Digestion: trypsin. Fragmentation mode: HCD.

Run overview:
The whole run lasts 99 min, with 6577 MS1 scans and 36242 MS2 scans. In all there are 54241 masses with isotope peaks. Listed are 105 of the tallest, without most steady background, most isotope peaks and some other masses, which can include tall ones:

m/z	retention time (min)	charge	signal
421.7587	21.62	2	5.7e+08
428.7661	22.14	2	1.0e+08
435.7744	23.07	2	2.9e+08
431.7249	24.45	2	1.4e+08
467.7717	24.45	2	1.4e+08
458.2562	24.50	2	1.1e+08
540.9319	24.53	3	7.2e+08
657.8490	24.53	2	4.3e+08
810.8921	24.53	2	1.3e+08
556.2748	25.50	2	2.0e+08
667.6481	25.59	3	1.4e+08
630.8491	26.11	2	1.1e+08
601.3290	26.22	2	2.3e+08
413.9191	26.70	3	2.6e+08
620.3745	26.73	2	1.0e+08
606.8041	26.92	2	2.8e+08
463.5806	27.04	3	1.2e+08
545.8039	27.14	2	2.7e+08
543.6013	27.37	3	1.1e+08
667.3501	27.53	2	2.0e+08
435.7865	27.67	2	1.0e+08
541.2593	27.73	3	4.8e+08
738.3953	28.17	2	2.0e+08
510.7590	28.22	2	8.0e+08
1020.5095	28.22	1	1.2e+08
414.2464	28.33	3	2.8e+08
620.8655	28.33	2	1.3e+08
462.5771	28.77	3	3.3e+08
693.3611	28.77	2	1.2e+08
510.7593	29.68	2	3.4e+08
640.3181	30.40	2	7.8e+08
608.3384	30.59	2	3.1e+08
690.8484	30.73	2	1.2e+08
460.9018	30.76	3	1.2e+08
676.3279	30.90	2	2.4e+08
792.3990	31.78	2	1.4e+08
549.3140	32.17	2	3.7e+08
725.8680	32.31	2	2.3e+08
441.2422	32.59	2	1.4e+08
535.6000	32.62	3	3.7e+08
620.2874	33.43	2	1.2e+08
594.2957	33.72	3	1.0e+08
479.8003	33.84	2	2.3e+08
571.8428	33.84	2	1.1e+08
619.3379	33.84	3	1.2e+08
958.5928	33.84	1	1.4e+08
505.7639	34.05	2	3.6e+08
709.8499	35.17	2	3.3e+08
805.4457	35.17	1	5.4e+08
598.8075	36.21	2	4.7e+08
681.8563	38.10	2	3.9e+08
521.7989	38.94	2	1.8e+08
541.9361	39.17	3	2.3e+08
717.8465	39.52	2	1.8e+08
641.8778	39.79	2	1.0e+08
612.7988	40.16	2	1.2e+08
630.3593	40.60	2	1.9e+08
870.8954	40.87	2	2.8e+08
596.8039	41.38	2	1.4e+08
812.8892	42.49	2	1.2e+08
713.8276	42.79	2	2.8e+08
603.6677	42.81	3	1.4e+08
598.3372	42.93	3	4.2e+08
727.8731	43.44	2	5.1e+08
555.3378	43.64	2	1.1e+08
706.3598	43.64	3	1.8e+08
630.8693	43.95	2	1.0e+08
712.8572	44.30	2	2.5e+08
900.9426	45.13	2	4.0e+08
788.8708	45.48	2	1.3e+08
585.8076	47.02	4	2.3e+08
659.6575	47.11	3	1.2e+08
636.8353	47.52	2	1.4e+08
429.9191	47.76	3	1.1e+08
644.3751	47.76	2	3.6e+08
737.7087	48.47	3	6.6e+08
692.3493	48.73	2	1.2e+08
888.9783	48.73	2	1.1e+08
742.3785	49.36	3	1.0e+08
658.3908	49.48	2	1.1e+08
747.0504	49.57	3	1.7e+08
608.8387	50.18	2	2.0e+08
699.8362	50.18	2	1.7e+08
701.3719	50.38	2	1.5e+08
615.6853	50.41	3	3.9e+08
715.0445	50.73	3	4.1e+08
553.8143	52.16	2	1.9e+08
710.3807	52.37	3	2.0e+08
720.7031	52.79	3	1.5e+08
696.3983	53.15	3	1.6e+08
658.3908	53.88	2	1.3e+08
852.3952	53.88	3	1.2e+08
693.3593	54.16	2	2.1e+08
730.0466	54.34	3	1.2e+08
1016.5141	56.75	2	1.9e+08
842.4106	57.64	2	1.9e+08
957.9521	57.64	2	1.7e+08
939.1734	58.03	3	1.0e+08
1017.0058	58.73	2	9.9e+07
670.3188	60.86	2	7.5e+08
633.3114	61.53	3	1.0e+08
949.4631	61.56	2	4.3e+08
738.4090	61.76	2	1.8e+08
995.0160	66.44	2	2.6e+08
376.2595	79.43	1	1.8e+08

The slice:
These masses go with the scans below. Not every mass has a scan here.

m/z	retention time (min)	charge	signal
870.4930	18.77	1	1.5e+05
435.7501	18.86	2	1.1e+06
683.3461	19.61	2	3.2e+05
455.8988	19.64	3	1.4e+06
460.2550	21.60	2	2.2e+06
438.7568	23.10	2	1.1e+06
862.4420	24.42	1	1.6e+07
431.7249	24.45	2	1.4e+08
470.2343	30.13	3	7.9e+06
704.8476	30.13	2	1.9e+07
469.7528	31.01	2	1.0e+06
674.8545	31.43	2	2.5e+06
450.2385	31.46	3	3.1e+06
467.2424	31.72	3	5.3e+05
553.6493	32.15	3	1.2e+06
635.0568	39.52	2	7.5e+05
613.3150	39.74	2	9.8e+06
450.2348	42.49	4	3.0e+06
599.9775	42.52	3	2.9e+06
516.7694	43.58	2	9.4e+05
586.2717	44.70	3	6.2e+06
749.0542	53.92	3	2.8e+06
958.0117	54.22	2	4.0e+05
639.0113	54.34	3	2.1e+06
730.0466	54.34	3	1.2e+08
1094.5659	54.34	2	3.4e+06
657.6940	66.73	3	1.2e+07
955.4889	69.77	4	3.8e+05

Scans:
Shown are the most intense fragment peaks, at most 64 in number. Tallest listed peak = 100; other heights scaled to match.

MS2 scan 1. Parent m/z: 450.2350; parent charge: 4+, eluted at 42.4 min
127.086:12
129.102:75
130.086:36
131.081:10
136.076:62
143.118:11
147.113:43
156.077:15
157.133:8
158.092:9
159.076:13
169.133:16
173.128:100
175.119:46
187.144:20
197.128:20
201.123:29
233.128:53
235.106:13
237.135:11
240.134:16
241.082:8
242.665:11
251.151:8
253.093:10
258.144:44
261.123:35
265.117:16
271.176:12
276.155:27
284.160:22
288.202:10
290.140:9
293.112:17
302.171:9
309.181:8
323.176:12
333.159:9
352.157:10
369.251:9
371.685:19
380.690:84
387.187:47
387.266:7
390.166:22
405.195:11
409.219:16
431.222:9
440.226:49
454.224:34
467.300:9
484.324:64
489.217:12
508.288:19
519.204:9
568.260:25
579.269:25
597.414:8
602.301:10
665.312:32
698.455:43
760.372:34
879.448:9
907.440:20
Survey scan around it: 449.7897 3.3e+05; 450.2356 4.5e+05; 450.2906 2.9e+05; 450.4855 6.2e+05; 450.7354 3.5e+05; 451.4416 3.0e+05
Potential peptides:
- GTLHVHDFIIPYEEK, firm, 99%
Assignments: y1-H2O 129.102, y1-NH3 130.086, a2 131.081, imm Y 136.076, y1 147.113, b2 159.076, y2-H2O 258.144, y2 276.155, b6^2+ 323.176, y5^2+ 333.159, b7-H2O^2+ 371.685, b7^2+ 380.690, y3-H2O 387.187, int. PYE 390.166, y3 405.195, b4 409.219, b8^2+ 454.224, int. HVHD 489.217, b5 508.288, int. PYEE 519.204, y4 568.260, y5 665.312, b7 760.372, a8 879.448, b8 907.440

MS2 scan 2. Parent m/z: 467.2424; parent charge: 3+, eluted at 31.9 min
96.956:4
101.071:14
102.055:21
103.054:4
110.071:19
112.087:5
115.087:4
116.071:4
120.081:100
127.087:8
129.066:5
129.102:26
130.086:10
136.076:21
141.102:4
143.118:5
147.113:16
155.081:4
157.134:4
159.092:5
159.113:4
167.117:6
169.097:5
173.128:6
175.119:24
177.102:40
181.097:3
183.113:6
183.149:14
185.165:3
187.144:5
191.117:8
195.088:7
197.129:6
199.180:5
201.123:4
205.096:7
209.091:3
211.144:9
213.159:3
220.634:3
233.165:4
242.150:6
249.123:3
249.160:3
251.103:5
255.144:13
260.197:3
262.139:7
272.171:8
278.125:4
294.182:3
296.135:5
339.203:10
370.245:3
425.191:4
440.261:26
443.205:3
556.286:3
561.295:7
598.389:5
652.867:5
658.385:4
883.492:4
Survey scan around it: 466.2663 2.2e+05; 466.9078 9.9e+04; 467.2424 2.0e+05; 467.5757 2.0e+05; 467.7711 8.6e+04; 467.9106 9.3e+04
Potential peptides:
- GHTFIQFEPAPR, firm, 99%
Assignments: imm Q 101.071, imm E 102.055, imm H 110.071, imm R-NH3 112.087, imm F 120.081, y1 175.119, b2 195.088, y4^2+ 220.634, y2-NH3 255.144, y2 272.171, b3-H2O 278.125, b3 296.135, b4-H2O 425.191, y4 440.261, b4 443.205, b5 556.286

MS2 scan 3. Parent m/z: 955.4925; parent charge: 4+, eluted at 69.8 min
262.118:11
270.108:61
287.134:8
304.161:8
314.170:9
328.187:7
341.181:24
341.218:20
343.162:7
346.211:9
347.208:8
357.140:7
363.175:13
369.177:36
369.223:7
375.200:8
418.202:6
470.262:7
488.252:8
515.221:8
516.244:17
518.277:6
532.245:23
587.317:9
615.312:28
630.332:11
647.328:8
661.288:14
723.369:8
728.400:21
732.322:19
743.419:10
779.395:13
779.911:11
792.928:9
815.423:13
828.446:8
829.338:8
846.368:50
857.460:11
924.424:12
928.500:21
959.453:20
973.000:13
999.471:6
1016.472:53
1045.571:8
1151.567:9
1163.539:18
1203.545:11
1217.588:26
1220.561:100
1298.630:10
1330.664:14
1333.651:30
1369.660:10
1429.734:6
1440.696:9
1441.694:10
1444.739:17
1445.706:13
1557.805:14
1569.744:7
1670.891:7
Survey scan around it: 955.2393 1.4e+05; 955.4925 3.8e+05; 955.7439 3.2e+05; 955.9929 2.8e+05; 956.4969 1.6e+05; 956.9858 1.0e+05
Potential peptides:
- LSPGDVFVIPAGHPVAINASSDLNLIGFGINAENNER via the M+1 peak, fair, 80%
- something else, speculative, 20%
Assignments: int. GFG 262.118, int. PGD 270.108, y2-NH3 287.134, y2 304.161, int. LNL 341.218, int. DLN 343.162, int. VFV 346.211, int. SPGD 357.140, int. PAGH 363.175, int. PGDV 369.177, int. IGFG 375.200, y3 418.202, y4-NH3 515.221, int. PGDVF 516.244, y4 532.245, int. PGDVFV 615.312, y5 661.288, y6 732.322, b8 815.423, y7-NH3 829.338, y7 846.368, b9 928.500, y8 959.453, y9 1016.472, y10 1163.539, y11-NH3 1203.545, y11 1220.561, y12 1333.651, y28^2+ 1445.706

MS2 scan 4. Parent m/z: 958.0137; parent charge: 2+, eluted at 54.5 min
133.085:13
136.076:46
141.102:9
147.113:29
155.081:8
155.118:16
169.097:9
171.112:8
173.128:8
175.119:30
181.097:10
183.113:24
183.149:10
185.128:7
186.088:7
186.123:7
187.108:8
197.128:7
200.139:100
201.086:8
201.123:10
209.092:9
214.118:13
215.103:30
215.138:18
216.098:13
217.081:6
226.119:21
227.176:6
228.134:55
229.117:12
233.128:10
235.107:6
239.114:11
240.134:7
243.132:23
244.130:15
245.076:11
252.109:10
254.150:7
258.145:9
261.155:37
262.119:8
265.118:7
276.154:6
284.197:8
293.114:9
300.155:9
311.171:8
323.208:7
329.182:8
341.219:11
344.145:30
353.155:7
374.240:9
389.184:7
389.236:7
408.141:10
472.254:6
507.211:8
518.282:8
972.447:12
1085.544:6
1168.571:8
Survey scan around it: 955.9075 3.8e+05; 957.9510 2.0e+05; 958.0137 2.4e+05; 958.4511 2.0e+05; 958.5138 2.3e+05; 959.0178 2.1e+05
Potential peptides:
- VDEYITHNLTLLEINK, firm, 99%
Assignments: imm Y 136.076, y1 147.113, a2 187.108, b2 215.103, y2-NH3 244.130, y2 261.155, int. NLT-H2O 311.171, int. NLT 329.182, b3 344.145, int. THN 353.155, y3 374.240, int. DEY 408.141, b4 507.211, b8 972.447, b9 1085.544, b10-H2O 1168.571

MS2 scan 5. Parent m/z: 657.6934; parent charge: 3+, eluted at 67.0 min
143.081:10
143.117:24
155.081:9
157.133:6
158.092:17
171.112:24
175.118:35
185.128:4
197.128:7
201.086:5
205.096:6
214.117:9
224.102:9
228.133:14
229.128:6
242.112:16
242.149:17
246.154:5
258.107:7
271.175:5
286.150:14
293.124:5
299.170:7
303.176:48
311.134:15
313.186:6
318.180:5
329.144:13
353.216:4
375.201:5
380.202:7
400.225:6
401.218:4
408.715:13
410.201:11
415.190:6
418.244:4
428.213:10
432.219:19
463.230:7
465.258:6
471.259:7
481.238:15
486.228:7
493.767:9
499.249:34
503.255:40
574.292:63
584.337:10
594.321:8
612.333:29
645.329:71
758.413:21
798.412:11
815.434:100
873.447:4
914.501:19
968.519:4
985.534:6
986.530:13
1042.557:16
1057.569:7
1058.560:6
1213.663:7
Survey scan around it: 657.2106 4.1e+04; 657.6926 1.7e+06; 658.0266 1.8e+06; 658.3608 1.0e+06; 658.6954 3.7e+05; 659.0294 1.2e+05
Potential peptides:
- AVMIGLAK[+43.0058]AGSLGEIDINR, speculative, 30%
- something else, fair, 70%
Assignments: a2 143.117, y1-NH3 158.092, b2 171.112, y1 175.118, y6^2+ 380.202, y7^2+ 408.715, y8^2+ 465.258, y7-H2O 798.412, b11 1042.557

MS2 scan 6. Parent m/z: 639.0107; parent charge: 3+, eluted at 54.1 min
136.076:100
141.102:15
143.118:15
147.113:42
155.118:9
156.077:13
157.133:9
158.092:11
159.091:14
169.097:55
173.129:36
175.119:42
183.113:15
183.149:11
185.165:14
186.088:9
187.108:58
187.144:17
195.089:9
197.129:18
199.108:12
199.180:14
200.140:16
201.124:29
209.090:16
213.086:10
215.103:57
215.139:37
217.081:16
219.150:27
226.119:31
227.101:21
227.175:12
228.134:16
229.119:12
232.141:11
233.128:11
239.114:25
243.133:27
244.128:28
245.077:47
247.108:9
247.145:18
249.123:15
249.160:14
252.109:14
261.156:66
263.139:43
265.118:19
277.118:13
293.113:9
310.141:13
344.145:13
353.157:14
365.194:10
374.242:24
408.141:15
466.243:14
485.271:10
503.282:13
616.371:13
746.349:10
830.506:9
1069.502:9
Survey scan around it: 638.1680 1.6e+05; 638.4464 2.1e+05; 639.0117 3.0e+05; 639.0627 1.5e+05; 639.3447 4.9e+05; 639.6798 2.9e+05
The same neutral mass as scan 4, in a different charge state and at about the same time. Recurring here: scan 4's b2, b3, y1, y2 and y3.
Potential peptides:
- VDEYITHNLTLLEINK, firm, 99%
Assignments: imm Y 136.076, y1 147.113, a2 187.108, b2 215.103, y2-NH3 244.128, y2 261.156, b3 344.145, int. THN 353.157, int. HNL 365.194, y3 374.242, int. DEY 408.141, int. ITHN 466.243, y4-H2O 485.271, y4 503.282, y5 616.371, y7 830.506

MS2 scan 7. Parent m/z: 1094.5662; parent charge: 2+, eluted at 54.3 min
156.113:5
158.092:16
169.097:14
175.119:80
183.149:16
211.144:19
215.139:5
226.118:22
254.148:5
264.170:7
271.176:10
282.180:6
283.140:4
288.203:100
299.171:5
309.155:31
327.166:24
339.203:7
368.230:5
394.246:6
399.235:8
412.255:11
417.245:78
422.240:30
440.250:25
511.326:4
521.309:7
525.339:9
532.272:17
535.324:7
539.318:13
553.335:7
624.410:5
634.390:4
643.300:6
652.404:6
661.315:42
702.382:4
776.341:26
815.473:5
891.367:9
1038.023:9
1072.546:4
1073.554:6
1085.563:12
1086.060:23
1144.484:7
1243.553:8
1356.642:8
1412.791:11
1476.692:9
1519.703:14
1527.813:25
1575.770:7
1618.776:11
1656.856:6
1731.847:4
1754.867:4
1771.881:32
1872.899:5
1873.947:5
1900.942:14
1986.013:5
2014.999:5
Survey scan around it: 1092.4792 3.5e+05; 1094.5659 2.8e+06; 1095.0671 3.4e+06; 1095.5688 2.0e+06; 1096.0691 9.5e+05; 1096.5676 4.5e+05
Potential peptides:
- LPAGTIVYLVNRDDEDELR, firm, 99%
Assignments: y1-NH3 158.092, int. PA 169.097, y1 175.119, a2 183.149, b2 211.144, int. TI 215.139, int. PAG 226.118, b3-H2O 264.170, y2-NH3 271.176, b3 282.180, y2 288.203, int. PAGT 327.166, b4 339.203, y3-H2O 399.235, a5 412.255, y3 417.245, b5-H2O 422.240, b5 440.250, a6 525.339, y4 532.272, b6-H2O 535.324, int. PAGTIV 539.318, b6 553.335, a7 624.410, b7-H2O 634.390, y5-H2O 643.300, b7 652.404, y5 661.315, y6 776.341, b8 815.473, y7 891.367, y18^2+ 1038.023, p-H2O^2+ 1085.563, p-NH3^2+ 1086.060, y9-NH3 1144.484, y10-NH3 1243.553, y11-NH3 1356.642, b13 1412.791, y12-NH3 1519.703, b14 1527.813, y13-NH3 1618.776, b15 1656.856, y14-NH3 1731.847, b16-NH3 1754.867, b16 1771.881, b17 1900.942

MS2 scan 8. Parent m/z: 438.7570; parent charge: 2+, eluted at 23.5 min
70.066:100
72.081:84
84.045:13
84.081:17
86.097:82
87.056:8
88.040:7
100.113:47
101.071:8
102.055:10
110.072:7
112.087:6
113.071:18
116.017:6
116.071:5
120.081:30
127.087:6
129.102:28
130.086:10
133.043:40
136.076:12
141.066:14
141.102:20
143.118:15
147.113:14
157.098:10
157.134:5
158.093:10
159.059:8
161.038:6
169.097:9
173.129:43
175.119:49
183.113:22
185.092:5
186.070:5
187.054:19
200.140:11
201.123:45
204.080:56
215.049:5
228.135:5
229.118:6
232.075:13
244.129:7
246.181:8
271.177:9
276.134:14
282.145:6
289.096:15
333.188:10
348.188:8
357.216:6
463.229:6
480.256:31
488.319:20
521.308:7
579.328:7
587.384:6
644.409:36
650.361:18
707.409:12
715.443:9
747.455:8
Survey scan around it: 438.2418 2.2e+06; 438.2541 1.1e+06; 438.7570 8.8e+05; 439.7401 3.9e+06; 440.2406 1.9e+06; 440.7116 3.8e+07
Potential peptides:
- TMRSLLR, tentative, 60%
- something else, tentative, 40%
Assignments: imm L/I 86.097, imm R-NH3 112.087, y1-NH3 158.093, y1 175.119, y2-NH3 271.177, y4 488.319, y5 644.409

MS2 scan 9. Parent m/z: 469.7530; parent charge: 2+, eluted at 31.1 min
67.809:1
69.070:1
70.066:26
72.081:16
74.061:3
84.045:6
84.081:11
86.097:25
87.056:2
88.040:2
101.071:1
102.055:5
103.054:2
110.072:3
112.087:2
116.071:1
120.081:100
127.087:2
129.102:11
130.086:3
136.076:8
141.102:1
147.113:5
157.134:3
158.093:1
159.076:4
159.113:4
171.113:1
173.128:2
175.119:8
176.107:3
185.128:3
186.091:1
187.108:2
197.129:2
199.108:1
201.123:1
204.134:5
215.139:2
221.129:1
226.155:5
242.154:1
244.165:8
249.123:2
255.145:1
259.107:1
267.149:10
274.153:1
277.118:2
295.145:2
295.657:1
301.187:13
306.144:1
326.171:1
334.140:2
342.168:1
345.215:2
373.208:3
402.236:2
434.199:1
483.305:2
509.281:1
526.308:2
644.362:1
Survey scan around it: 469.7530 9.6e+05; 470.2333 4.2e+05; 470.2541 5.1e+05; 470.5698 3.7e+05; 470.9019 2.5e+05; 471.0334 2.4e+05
Potential peptides:
- FFEITPGK, fair, 65%
- something else, speculative, 35%
Assignments: imm P 70.066, imm T 74.061, imm E-H2O 84.045, imm K-NH3 84.081, imm L/I 86.097, imm E 102.055, imm F 120.081, y1-H2O 129.102, y1-NH3 130.086, y1 147.113, int. TP-CO 171.113, y2-NH3 187.108, int. IT-H2O 197.129, int. TP 199.108, y2 204.134, int. IT 215.139, int. FE-CO 249.123, int. FE-H2O 259.107, a2 267.149, int. FE 277.118, b2 295.145, y3 301.187, y4 402.236, y6 644.362

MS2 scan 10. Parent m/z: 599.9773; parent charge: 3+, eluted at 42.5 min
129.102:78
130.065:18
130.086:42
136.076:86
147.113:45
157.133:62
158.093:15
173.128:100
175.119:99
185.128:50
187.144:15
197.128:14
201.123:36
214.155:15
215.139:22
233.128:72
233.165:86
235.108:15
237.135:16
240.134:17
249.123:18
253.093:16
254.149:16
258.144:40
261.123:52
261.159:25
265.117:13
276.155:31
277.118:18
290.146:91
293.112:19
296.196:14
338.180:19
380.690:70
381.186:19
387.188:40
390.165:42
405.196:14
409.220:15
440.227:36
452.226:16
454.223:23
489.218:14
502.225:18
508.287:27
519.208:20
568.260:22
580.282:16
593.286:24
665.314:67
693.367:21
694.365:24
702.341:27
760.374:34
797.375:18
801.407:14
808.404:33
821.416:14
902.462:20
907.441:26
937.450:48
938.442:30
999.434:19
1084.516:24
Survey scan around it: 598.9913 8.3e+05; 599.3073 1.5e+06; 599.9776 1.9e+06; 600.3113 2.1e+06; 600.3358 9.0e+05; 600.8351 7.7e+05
Same neutral mass as scan 1, at another charge and at about the same time. The peaks in common include that scan's b7^2+, b8, b8^2+, y1, y2, y3, y4 and y5.
Potential peptides:
- GTLHVHDFIIPYEEK, firm, 99%
Assignments: y1-H2O 129.102, y1-NH3 130.086, imm Y 136.076, y1 147.113, b3-H2O 254.149, y2-H2O 258.144, y2 276.155, b7^2+ 380.690, y6-NH3^2+ 381.186, y3-H2O 387.188, int. PYE 390.165, y3 405.196, b4 409.220, b8^2+ 454.223, int. HVHD 489.218, b5 508.287, int. PYEE 519.208, y4 568.260, y5 665.314, b7 760.374, b8 907.441

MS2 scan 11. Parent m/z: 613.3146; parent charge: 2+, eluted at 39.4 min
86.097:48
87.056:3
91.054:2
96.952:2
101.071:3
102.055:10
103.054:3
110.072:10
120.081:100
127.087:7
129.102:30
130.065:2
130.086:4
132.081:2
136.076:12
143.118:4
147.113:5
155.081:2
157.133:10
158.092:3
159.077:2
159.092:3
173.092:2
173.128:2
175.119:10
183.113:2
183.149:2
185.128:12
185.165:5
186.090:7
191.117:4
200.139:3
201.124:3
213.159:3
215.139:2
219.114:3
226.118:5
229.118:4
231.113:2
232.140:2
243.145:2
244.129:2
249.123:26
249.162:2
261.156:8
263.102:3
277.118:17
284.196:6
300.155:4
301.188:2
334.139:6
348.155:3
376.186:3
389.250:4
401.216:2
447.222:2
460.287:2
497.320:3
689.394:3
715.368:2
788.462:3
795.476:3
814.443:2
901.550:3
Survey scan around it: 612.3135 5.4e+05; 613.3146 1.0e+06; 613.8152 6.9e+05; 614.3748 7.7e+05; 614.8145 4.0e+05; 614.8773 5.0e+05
Potential peptides: not identified

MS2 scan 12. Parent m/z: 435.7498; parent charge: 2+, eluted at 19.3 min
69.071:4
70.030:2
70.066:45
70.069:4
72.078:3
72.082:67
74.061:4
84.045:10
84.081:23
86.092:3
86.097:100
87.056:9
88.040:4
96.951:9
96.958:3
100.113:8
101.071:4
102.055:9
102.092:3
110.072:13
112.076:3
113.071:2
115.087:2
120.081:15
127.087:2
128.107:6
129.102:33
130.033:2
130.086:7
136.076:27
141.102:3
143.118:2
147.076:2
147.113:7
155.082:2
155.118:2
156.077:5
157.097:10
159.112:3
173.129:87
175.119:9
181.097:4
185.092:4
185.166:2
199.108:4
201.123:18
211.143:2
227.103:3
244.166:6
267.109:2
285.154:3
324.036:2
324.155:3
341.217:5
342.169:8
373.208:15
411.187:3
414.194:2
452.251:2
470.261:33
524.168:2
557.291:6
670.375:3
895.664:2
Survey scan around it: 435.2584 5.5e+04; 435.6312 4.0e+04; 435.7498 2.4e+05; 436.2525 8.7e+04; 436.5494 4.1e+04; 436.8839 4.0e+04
Potential peptides:
- TVLSPPEK, firm, 98%
Assignments: imm P 70.066, imm V 72.082, a1 74.061, imm E-H2O 84.045, imm K-NH3 84.081, imm L/I 86.097, imm E 102.055, y1-H2O 129.102, y1-NH3 130.086, y1 147.113, int. SP-CO 157.097, a2 173.129, int. SP 185.092, int. PE-CO 199.108, b2 201.123, int. PE 227.103, int. PPE 324.155, y3 373.208, int. SPPE 411.187, y4-H2O 452.251, y4 470.261, y5 557.291, y6 670.375

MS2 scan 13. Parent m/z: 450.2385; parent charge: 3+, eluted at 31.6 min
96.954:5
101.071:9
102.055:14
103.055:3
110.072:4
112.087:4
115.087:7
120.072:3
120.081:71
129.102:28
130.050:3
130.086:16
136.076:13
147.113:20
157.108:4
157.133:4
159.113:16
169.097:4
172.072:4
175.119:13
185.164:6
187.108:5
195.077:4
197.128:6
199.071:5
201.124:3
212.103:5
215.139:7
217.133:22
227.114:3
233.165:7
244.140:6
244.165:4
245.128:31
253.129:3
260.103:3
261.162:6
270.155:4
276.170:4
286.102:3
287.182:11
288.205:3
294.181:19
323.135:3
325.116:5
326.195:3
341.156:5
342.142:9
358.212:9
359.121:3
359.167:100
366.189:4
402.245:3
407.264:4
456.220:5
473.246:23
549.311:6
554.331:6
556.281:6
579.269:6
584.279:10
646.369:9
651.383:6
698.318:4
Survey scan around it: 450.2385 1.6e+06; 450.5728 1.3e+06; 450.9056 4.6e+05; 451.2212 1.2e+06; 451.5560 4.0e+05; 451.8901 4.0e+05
Potential peptides:
- RSDPQNPFIFK, firm, 99%
Assignments: imm Q 101.071, imm R-NH3 112.087, imm F 120.081, y1-H2O 129.102, y1-NH3 130.086, y1 147.113, int. NP 212.103, int. PF-CO 217.133, b2-NH3 227.114, int. FI-CO 233.165, b2 244.140, int. PF 245.128, int. FI 261.162, y2-H2O 276.170, y2 294.181, y5^2+ 326.195, b3-H2O 341.156, b3-NH3 342.142, int. PFI 358.212, b3 359.167, y3 407.264, b4 456.220, y4 554.331, a5 556.281, b5 584.279, y5 651.383, b6 698.318

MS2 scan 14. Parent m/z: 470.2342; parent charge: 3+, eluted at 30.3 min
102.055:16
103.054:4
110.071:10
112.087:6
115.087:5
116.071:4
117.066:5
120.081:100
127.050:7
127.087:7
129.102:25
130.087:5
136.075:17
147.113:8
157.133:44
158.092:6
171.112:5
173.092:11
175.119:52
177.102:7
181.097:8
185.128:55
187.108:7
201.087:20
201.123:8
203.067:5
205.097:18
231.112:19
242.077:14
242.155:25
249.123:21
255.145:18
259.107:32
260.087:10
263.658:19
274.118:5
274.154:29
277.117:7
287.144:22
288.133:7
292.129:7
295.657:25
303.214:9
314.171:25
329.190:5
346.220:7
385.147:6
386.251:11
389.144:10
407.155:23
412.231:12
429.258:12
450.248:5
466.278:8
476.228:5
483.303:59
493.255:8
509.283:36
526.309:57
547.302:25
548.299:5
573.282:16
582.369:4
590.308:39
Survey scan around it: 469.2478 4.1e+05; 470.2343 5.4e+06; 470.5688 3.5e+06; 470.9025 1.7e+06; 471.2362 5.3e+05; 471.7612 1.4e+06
Potential peptides:
- IAEFGSDVPM[+15.9949]K[+43.0058]R, good, 90%
Assignments: imm E 102.055, imm R-NH3 112.087, imm F 120.081, a2 157.133, y1-NH3 158.092, y1 175.119, b2 185.128, int. GSD-H2O 242.077, int. GSD 260.087, y4-CH4SO^2+ 263.658, int. FGS-H2O 274.118, y4-NH3^2+ 287.144, int. FGS 292.129, y4^2+ 295.657, b3 314.171, y2-NH3 329.190, y2 346.220, int. FGSD 407.155, y3-CH4SO 429.258, y3-NH3 476.228, y3 493.255, y4-CH4SO 526.309, y4-NH3 573.282, y4 590.308

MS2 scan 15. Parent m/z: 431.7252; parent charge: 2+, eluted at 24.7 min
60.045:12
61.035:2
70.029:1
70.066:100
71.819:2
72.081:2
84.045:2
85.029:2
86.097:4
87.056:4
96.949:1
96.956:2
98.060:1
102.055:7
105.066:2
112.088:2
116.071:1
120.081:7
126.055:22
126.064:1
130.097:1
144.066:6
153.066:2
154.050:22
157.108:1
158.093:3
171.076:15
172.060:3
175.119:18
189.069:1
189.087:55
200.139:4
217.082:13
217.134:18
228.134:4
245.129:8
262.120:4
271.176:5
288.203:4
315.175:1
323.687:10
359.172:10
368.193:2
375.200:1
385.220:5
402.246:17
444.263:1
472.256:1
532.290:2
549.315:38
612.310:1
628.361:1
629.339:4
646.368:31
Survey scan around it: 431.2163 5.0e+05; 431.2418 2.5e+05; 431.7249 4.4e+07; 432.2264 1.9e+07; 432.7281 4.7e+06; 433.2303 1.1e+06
Potential peptides:
- SEPFNLR, good, 95%
Assignments: a1 60.045, imm P 70.066, imm E-H2O 84.045, imm L/I 86.097, imm N 87.056, imm E 102.055, imm R-NH3 112.088, imm F 120.081, y1-H2O 157.108, y1-NH3 158.093, y1 175.119, a2 189.087, int. NL-CO 200.139, b2 217.082, int. PF-CO 217.134, int. NL 228.134, int. PF 245.129, int. FN 262.120, y2-NH3 271.176, y2 288.203, y5-NH3^2+ 315.175, y5^2+ 323.687, int. PFN 359.172, int. FNL 375.200, y3-NH3 385.220, y3 402.246, int. PFNL 472.256, y4-NH3 532.290, y4 549.315, y5-NH3 629.339, y5 646.368

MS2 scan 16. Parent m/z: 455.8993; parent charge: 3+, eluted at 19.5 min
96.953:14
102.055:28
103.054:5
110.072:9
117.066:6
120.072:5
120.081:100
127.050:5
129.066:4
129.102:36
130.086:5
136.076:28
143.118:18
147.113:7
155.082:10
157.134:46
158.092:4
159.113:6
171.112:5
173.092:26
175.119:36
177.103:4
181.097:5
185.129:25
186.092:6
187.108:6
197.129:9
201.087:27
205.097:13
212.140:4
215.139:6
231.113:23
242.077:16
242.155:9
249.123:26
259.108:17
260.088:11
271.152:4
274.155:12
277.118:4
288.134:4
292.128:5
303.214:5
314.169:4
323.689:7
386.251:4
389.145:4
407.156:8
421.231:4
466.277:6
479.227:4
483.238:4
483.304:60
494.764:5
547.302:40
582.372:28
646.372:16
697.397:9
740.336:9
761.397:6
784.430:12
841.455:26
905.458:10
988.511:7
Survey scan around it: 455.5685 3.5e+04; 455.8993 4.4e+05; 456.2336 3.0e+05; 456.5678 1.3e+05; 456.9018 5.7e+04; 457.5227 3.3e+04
Relative to scan 14, the neutral mass is about 43.00 Da lighter. Recurring here: that scan's b2, b3 and y1. Shifted by that mass, divided by the ion's charge: scan 14's y2 to 303.214, y4 to 547.302, y4^2+ to 274.155.
Potential peptides:
- IAEFGSDVPM[+15.9949]KR, firm, 99%
Assignments: imm E 102.055, imm F 120.081, a2 157.134, y1-NH3 158.092, y1 175.119, b2 185.129, int. GSD-H2O 242.077, y4-CH4SO^2+ 242.155, int. GSD 260.088, y4^2+ 274.155, int. FGS 292.128, y2 303.214, b3 314.169, y5^2+ 323.689, y3-CH4SO 386.251, int. FGSD 407.156, y4-CH4SO 483.304, y4 547.302, y5-CH4SO 582.372, y5 646.372, y6-CH4SO 697.397, y6 761.397, y7-CH4SO 784.430, y8-CH4SO 841.455, y8 905.458

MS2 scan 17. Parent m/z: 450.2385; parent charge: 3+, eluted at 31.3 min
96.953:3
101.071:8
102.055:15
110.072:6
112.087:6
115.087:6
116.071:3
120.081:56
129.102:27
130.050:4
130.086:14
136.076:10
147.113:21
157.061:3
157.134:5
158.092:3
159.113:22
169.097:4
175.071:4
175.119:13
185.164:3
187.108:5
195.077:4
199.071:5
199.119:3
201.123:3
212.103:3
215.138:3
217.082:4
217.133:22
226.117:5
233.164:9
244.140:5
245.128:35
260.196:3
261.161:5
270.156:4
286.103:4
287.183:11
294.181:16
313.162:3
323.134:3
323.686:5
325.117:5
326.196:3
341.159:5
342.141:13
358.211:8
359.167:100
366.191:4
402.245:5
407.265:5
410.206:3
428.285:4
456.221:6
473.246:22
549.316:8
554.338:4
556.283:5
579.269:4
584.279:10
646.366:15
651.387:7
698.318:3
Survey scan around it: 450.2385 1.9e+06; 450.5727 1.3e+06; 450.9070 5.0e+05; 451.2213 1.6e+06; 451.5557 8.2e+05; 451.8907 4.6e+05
Same precursor as scan 13 and at about the same time. Recurring here: scan 13's b5, b6, y1, y2, y3, y4, y5 and y5^2+.
Potential peptides:
- RSDPQNPFIFK, firm, 99%
Assignments: imm Q 101.071, imm R-NH3 112.087, imm F 120.081, y1-H2O 129.102, y1-NH3 130.086, y1 147.113, int. NP 212.103, int. PF-CO 217.133, int. PQ 226.117, int. FI-CO 233.164, b2 244.140, int. PF 245.128, int. FI 261.161, y2 294.181, y5^2+ 326.196, b3-H2O 341.159, b3-NH3 342.141, int. PFI 358.211, b3 359.167, y3 407.265, b4 456.221, y4 554.338, a5 556.283, b5 584.279, y5 651.387, b6 698.318

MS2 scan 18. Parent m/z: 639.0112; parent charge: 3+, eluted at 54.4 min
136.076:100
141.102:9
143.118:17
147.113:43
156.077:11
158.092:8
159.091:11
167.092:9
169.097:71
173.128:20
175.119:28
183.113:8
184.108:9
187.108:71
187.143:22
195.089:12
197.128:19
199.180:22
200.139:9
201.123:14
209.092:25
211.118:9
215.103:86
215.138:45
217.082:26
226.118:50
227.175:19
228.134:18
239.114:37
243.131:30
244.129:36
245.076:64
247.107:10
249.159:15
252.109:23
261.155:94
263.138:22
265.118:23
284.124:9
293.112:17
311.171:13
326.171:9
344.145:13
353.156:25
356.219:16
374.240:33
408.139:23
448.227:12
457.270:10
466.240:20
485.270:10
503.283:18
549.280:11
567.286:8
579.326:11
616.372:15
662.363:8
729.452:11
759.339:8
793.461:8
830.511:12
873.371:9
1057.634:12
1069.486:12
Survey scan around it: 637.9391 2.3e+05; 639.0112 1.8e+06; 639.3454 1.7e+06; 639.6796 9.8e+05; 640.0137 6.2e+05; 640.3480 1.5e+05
The same neutral mass as scan 4, in a different charge state and at about the same time. Shared peaks include scan 4's b2, b3, y1, y2 and y3.
Potential peptides:
- VDEYITHNLTLLEINK, firm, 99%
Assignments: imm Y 136.076, y1 147.113, a2 187.108, b2 215.103, y2-NH3 244.129, y2 261.155, b3 344.145, int. THN 353.156, y6-H2O^2+ 356.219, y3 374.240, int. DEY 408.139, int. TLLE 457.270, int. ITHN 466.240, y4-H2O 485.270, y4 503.283, y5 616.372, y6 729.452, y9 1057.634

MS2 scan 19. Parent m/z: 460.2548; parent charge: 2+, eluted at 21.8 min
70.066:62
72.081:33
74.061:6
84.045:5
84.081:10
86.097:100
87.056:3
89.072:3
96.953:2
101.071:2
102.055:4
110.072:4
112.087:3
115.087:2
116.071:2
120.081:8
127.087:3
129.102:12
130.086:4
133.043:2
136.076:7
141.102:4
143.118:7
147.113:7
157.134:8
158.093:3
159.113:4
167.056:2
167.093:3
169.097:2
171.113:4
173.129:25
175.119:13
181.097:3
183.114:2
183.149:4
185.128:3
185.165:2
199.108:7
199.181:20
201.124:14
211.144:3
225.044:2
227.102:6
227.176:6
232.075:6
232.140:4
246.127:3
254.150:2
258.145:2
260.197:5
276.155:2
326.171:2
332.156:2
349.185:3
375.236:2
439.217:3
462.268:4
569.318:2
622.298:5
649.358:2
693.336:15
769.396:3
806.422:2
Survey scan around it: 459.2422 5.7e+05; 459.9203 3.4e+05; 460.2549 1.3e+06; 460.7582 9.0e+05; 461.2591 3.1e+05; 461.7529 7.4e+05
Potential peptides:
- LLAC[+57.0215]ISSR, good, 95%
Assignments: imm L/I 86.097, imm R-NH3 112.087, imm C(cam) 133.043, y1-NH3 158.093, y1 175.119, a2 199.181, b2 227.176, y3-NH3 332.156, y3 349.185, y4 462.268, y5 622.298, y6 693.336, y7 806.422

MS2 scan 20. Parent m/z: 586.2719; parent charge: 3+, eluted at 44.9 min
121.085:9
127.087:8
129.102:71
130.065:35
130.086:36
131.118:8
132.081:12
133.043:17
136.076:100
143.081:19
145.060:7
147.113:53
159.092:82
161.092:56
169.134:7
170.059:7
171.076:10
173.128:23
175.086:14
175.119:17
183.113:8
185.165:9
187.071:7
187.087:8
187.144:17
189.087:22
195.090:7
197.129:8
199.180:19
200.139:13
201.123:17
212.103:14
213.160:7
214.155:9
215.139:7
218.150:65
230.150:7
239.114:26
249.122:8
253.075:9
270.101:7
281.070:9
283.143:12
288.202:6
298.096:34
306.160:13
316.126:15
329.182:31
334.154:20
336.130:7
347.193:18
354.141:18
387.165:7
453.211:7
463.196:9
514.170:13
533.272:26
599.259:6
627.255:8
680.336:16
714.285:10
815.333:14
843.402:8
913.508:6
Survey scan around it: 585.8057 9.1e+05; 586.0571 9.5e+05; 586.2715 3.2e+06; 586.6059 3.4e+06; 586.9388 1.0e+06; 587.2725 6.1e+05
Potential peptides:
- TSLC[+57.0215]HTDVYFWEAK, firm, 99%
Assignments: y1-H2O 129.102, y1-NH3 130.086, imm C(cam) 133.043, imm Y 136.076, y1 147.113, imm W 159.092, a2 161.092, b2-H2O 171.076, b2 189.087, y2-H2O 200.139, y2-NH3 201.123, y2 218.150, int. HT 239.114, int. C[+57.0215]H-CO 270.101, int. C[+57.0215]H 298.096, int. FW-CO 306.160, y3-H2O 329.182, int. FW 334.154, int. HTD-H2O 336.130, y3 347.193, int. HTD 354.141, int. WEA 387.165, int. HTDV 453.211, int. FWE 463.196, int. C[+57.0215]HTD 514.170, y4 533.272, b5 599.259, y5 680.336, b7 815.333, y6 843.402

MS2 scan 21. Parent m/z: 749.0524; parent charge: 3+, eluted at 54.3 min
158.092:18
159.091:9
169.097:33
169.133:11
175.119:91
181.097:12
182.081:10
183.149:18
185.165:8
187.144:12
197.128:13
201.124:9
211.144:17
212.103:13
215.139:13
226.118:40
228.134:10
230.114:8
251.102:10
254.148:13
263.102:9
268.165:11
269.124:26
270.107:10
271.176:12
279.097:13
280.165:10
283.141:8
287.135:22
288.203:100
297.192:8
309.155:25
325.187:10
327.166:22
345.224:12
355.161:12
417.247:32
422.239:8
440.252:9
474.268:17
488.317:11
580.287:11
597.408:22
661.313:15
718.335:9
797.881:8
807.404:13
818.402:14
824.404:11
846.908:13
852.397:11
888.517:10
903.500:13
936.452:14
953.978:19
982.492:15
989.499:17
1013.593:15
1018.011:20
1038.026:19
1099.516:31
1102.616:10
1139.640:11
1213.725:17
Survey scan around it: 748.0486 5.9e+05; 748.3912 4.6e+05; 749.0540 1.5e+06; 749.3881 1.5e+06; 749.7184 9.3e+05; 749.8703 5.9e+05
Potential peptides:
- LPAGTIVYLVNRDDEDE[+57.0215]LR, speculative, 20%
- LPAGTIVYLVNRDDE[+57.0215]DELR, speculative, 15%
- LPAGTIVYLVNRD[+57.0215]DEDELR, speculative, 10%
- LPAGTIVYLVNRDD[+57.0215]EDELR, speculative, 10%
- something else, tentative, 45%
Assignments (best match): y1-NH3 158.092, y1 175.119, a2 183.149, b2 211.144, int. AGT-H2O 212.103, int. PAG 226.118, int. AGT 230.114, y2-NH3 271.176, y2 288.203, int. PAGT 327.166, b5-H2O 422.239, b5 440.252, y3 474.268, y5 718.335, y13^2+ 846.908, y15^2+ 953.978, y16^2+ 982.492, y17^2+ 1018.011

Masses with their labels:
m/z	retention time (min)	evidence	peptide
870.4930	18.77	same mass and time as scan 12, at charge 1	TVLSPPEK
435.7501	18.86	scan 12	TVLSPPEK
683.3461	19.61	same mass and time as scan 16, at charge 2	IAEFGSDVPM[+15.9949]KR
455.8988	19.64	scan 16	IAEFGSDVPM[+15.9949]KR
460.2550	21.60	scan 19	LLAC[+57.0215]ISSR
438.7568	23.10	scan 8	TMRSLLR (uncertain)
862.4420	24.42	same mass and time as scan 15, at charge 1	SEPFNLR
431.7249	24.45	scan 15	SEPFNLR
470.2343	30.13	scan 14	IAEFGSDVPM[+15.9949]K[+43.0058]R
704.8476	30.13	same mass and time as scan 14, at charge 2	IAEFGSDVPM[+15.9949]K[+43.0058]R
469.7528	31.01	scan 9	FFEITPGK (uncertain)
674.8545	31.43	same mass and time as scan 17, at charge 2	RSDPQNPFIFK
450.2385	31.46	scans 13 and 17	RSDPQNPFIFK
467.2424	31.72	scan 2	GHTFIQFEPAPR
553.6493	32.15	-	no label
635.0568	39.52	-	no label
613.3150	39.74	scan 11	no label
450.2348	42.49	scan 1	GTLHVHDFIIPYEEK
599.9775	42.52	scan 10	GTLHVHDFIIPYEEK
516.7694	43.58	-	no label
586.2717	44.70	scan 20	TSLC[+57.0215]HTDVYFWEAK
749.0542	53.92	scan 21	LPAGTIVYLVNRDDEDE[+57.0215]LR (only a guess)
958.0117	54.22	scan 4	VDEYITHNLTLLEINK
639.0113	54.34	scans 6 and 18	VDEYITHNLTLLEINK
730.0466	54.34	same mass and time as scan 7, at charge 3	LPAGTIVYLVNRDDEDELR
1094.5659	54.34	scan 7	LPAGTIVYLVNRDDEDELR
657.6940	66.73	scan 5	AVMIGLAK[+43.0058]AGSLGEIDINR (only a guess)
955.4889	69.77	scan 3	LSPGDVFVIPAGHPVAINASSDLNLIGFGINAENNER via the M+1 peak (uncertain)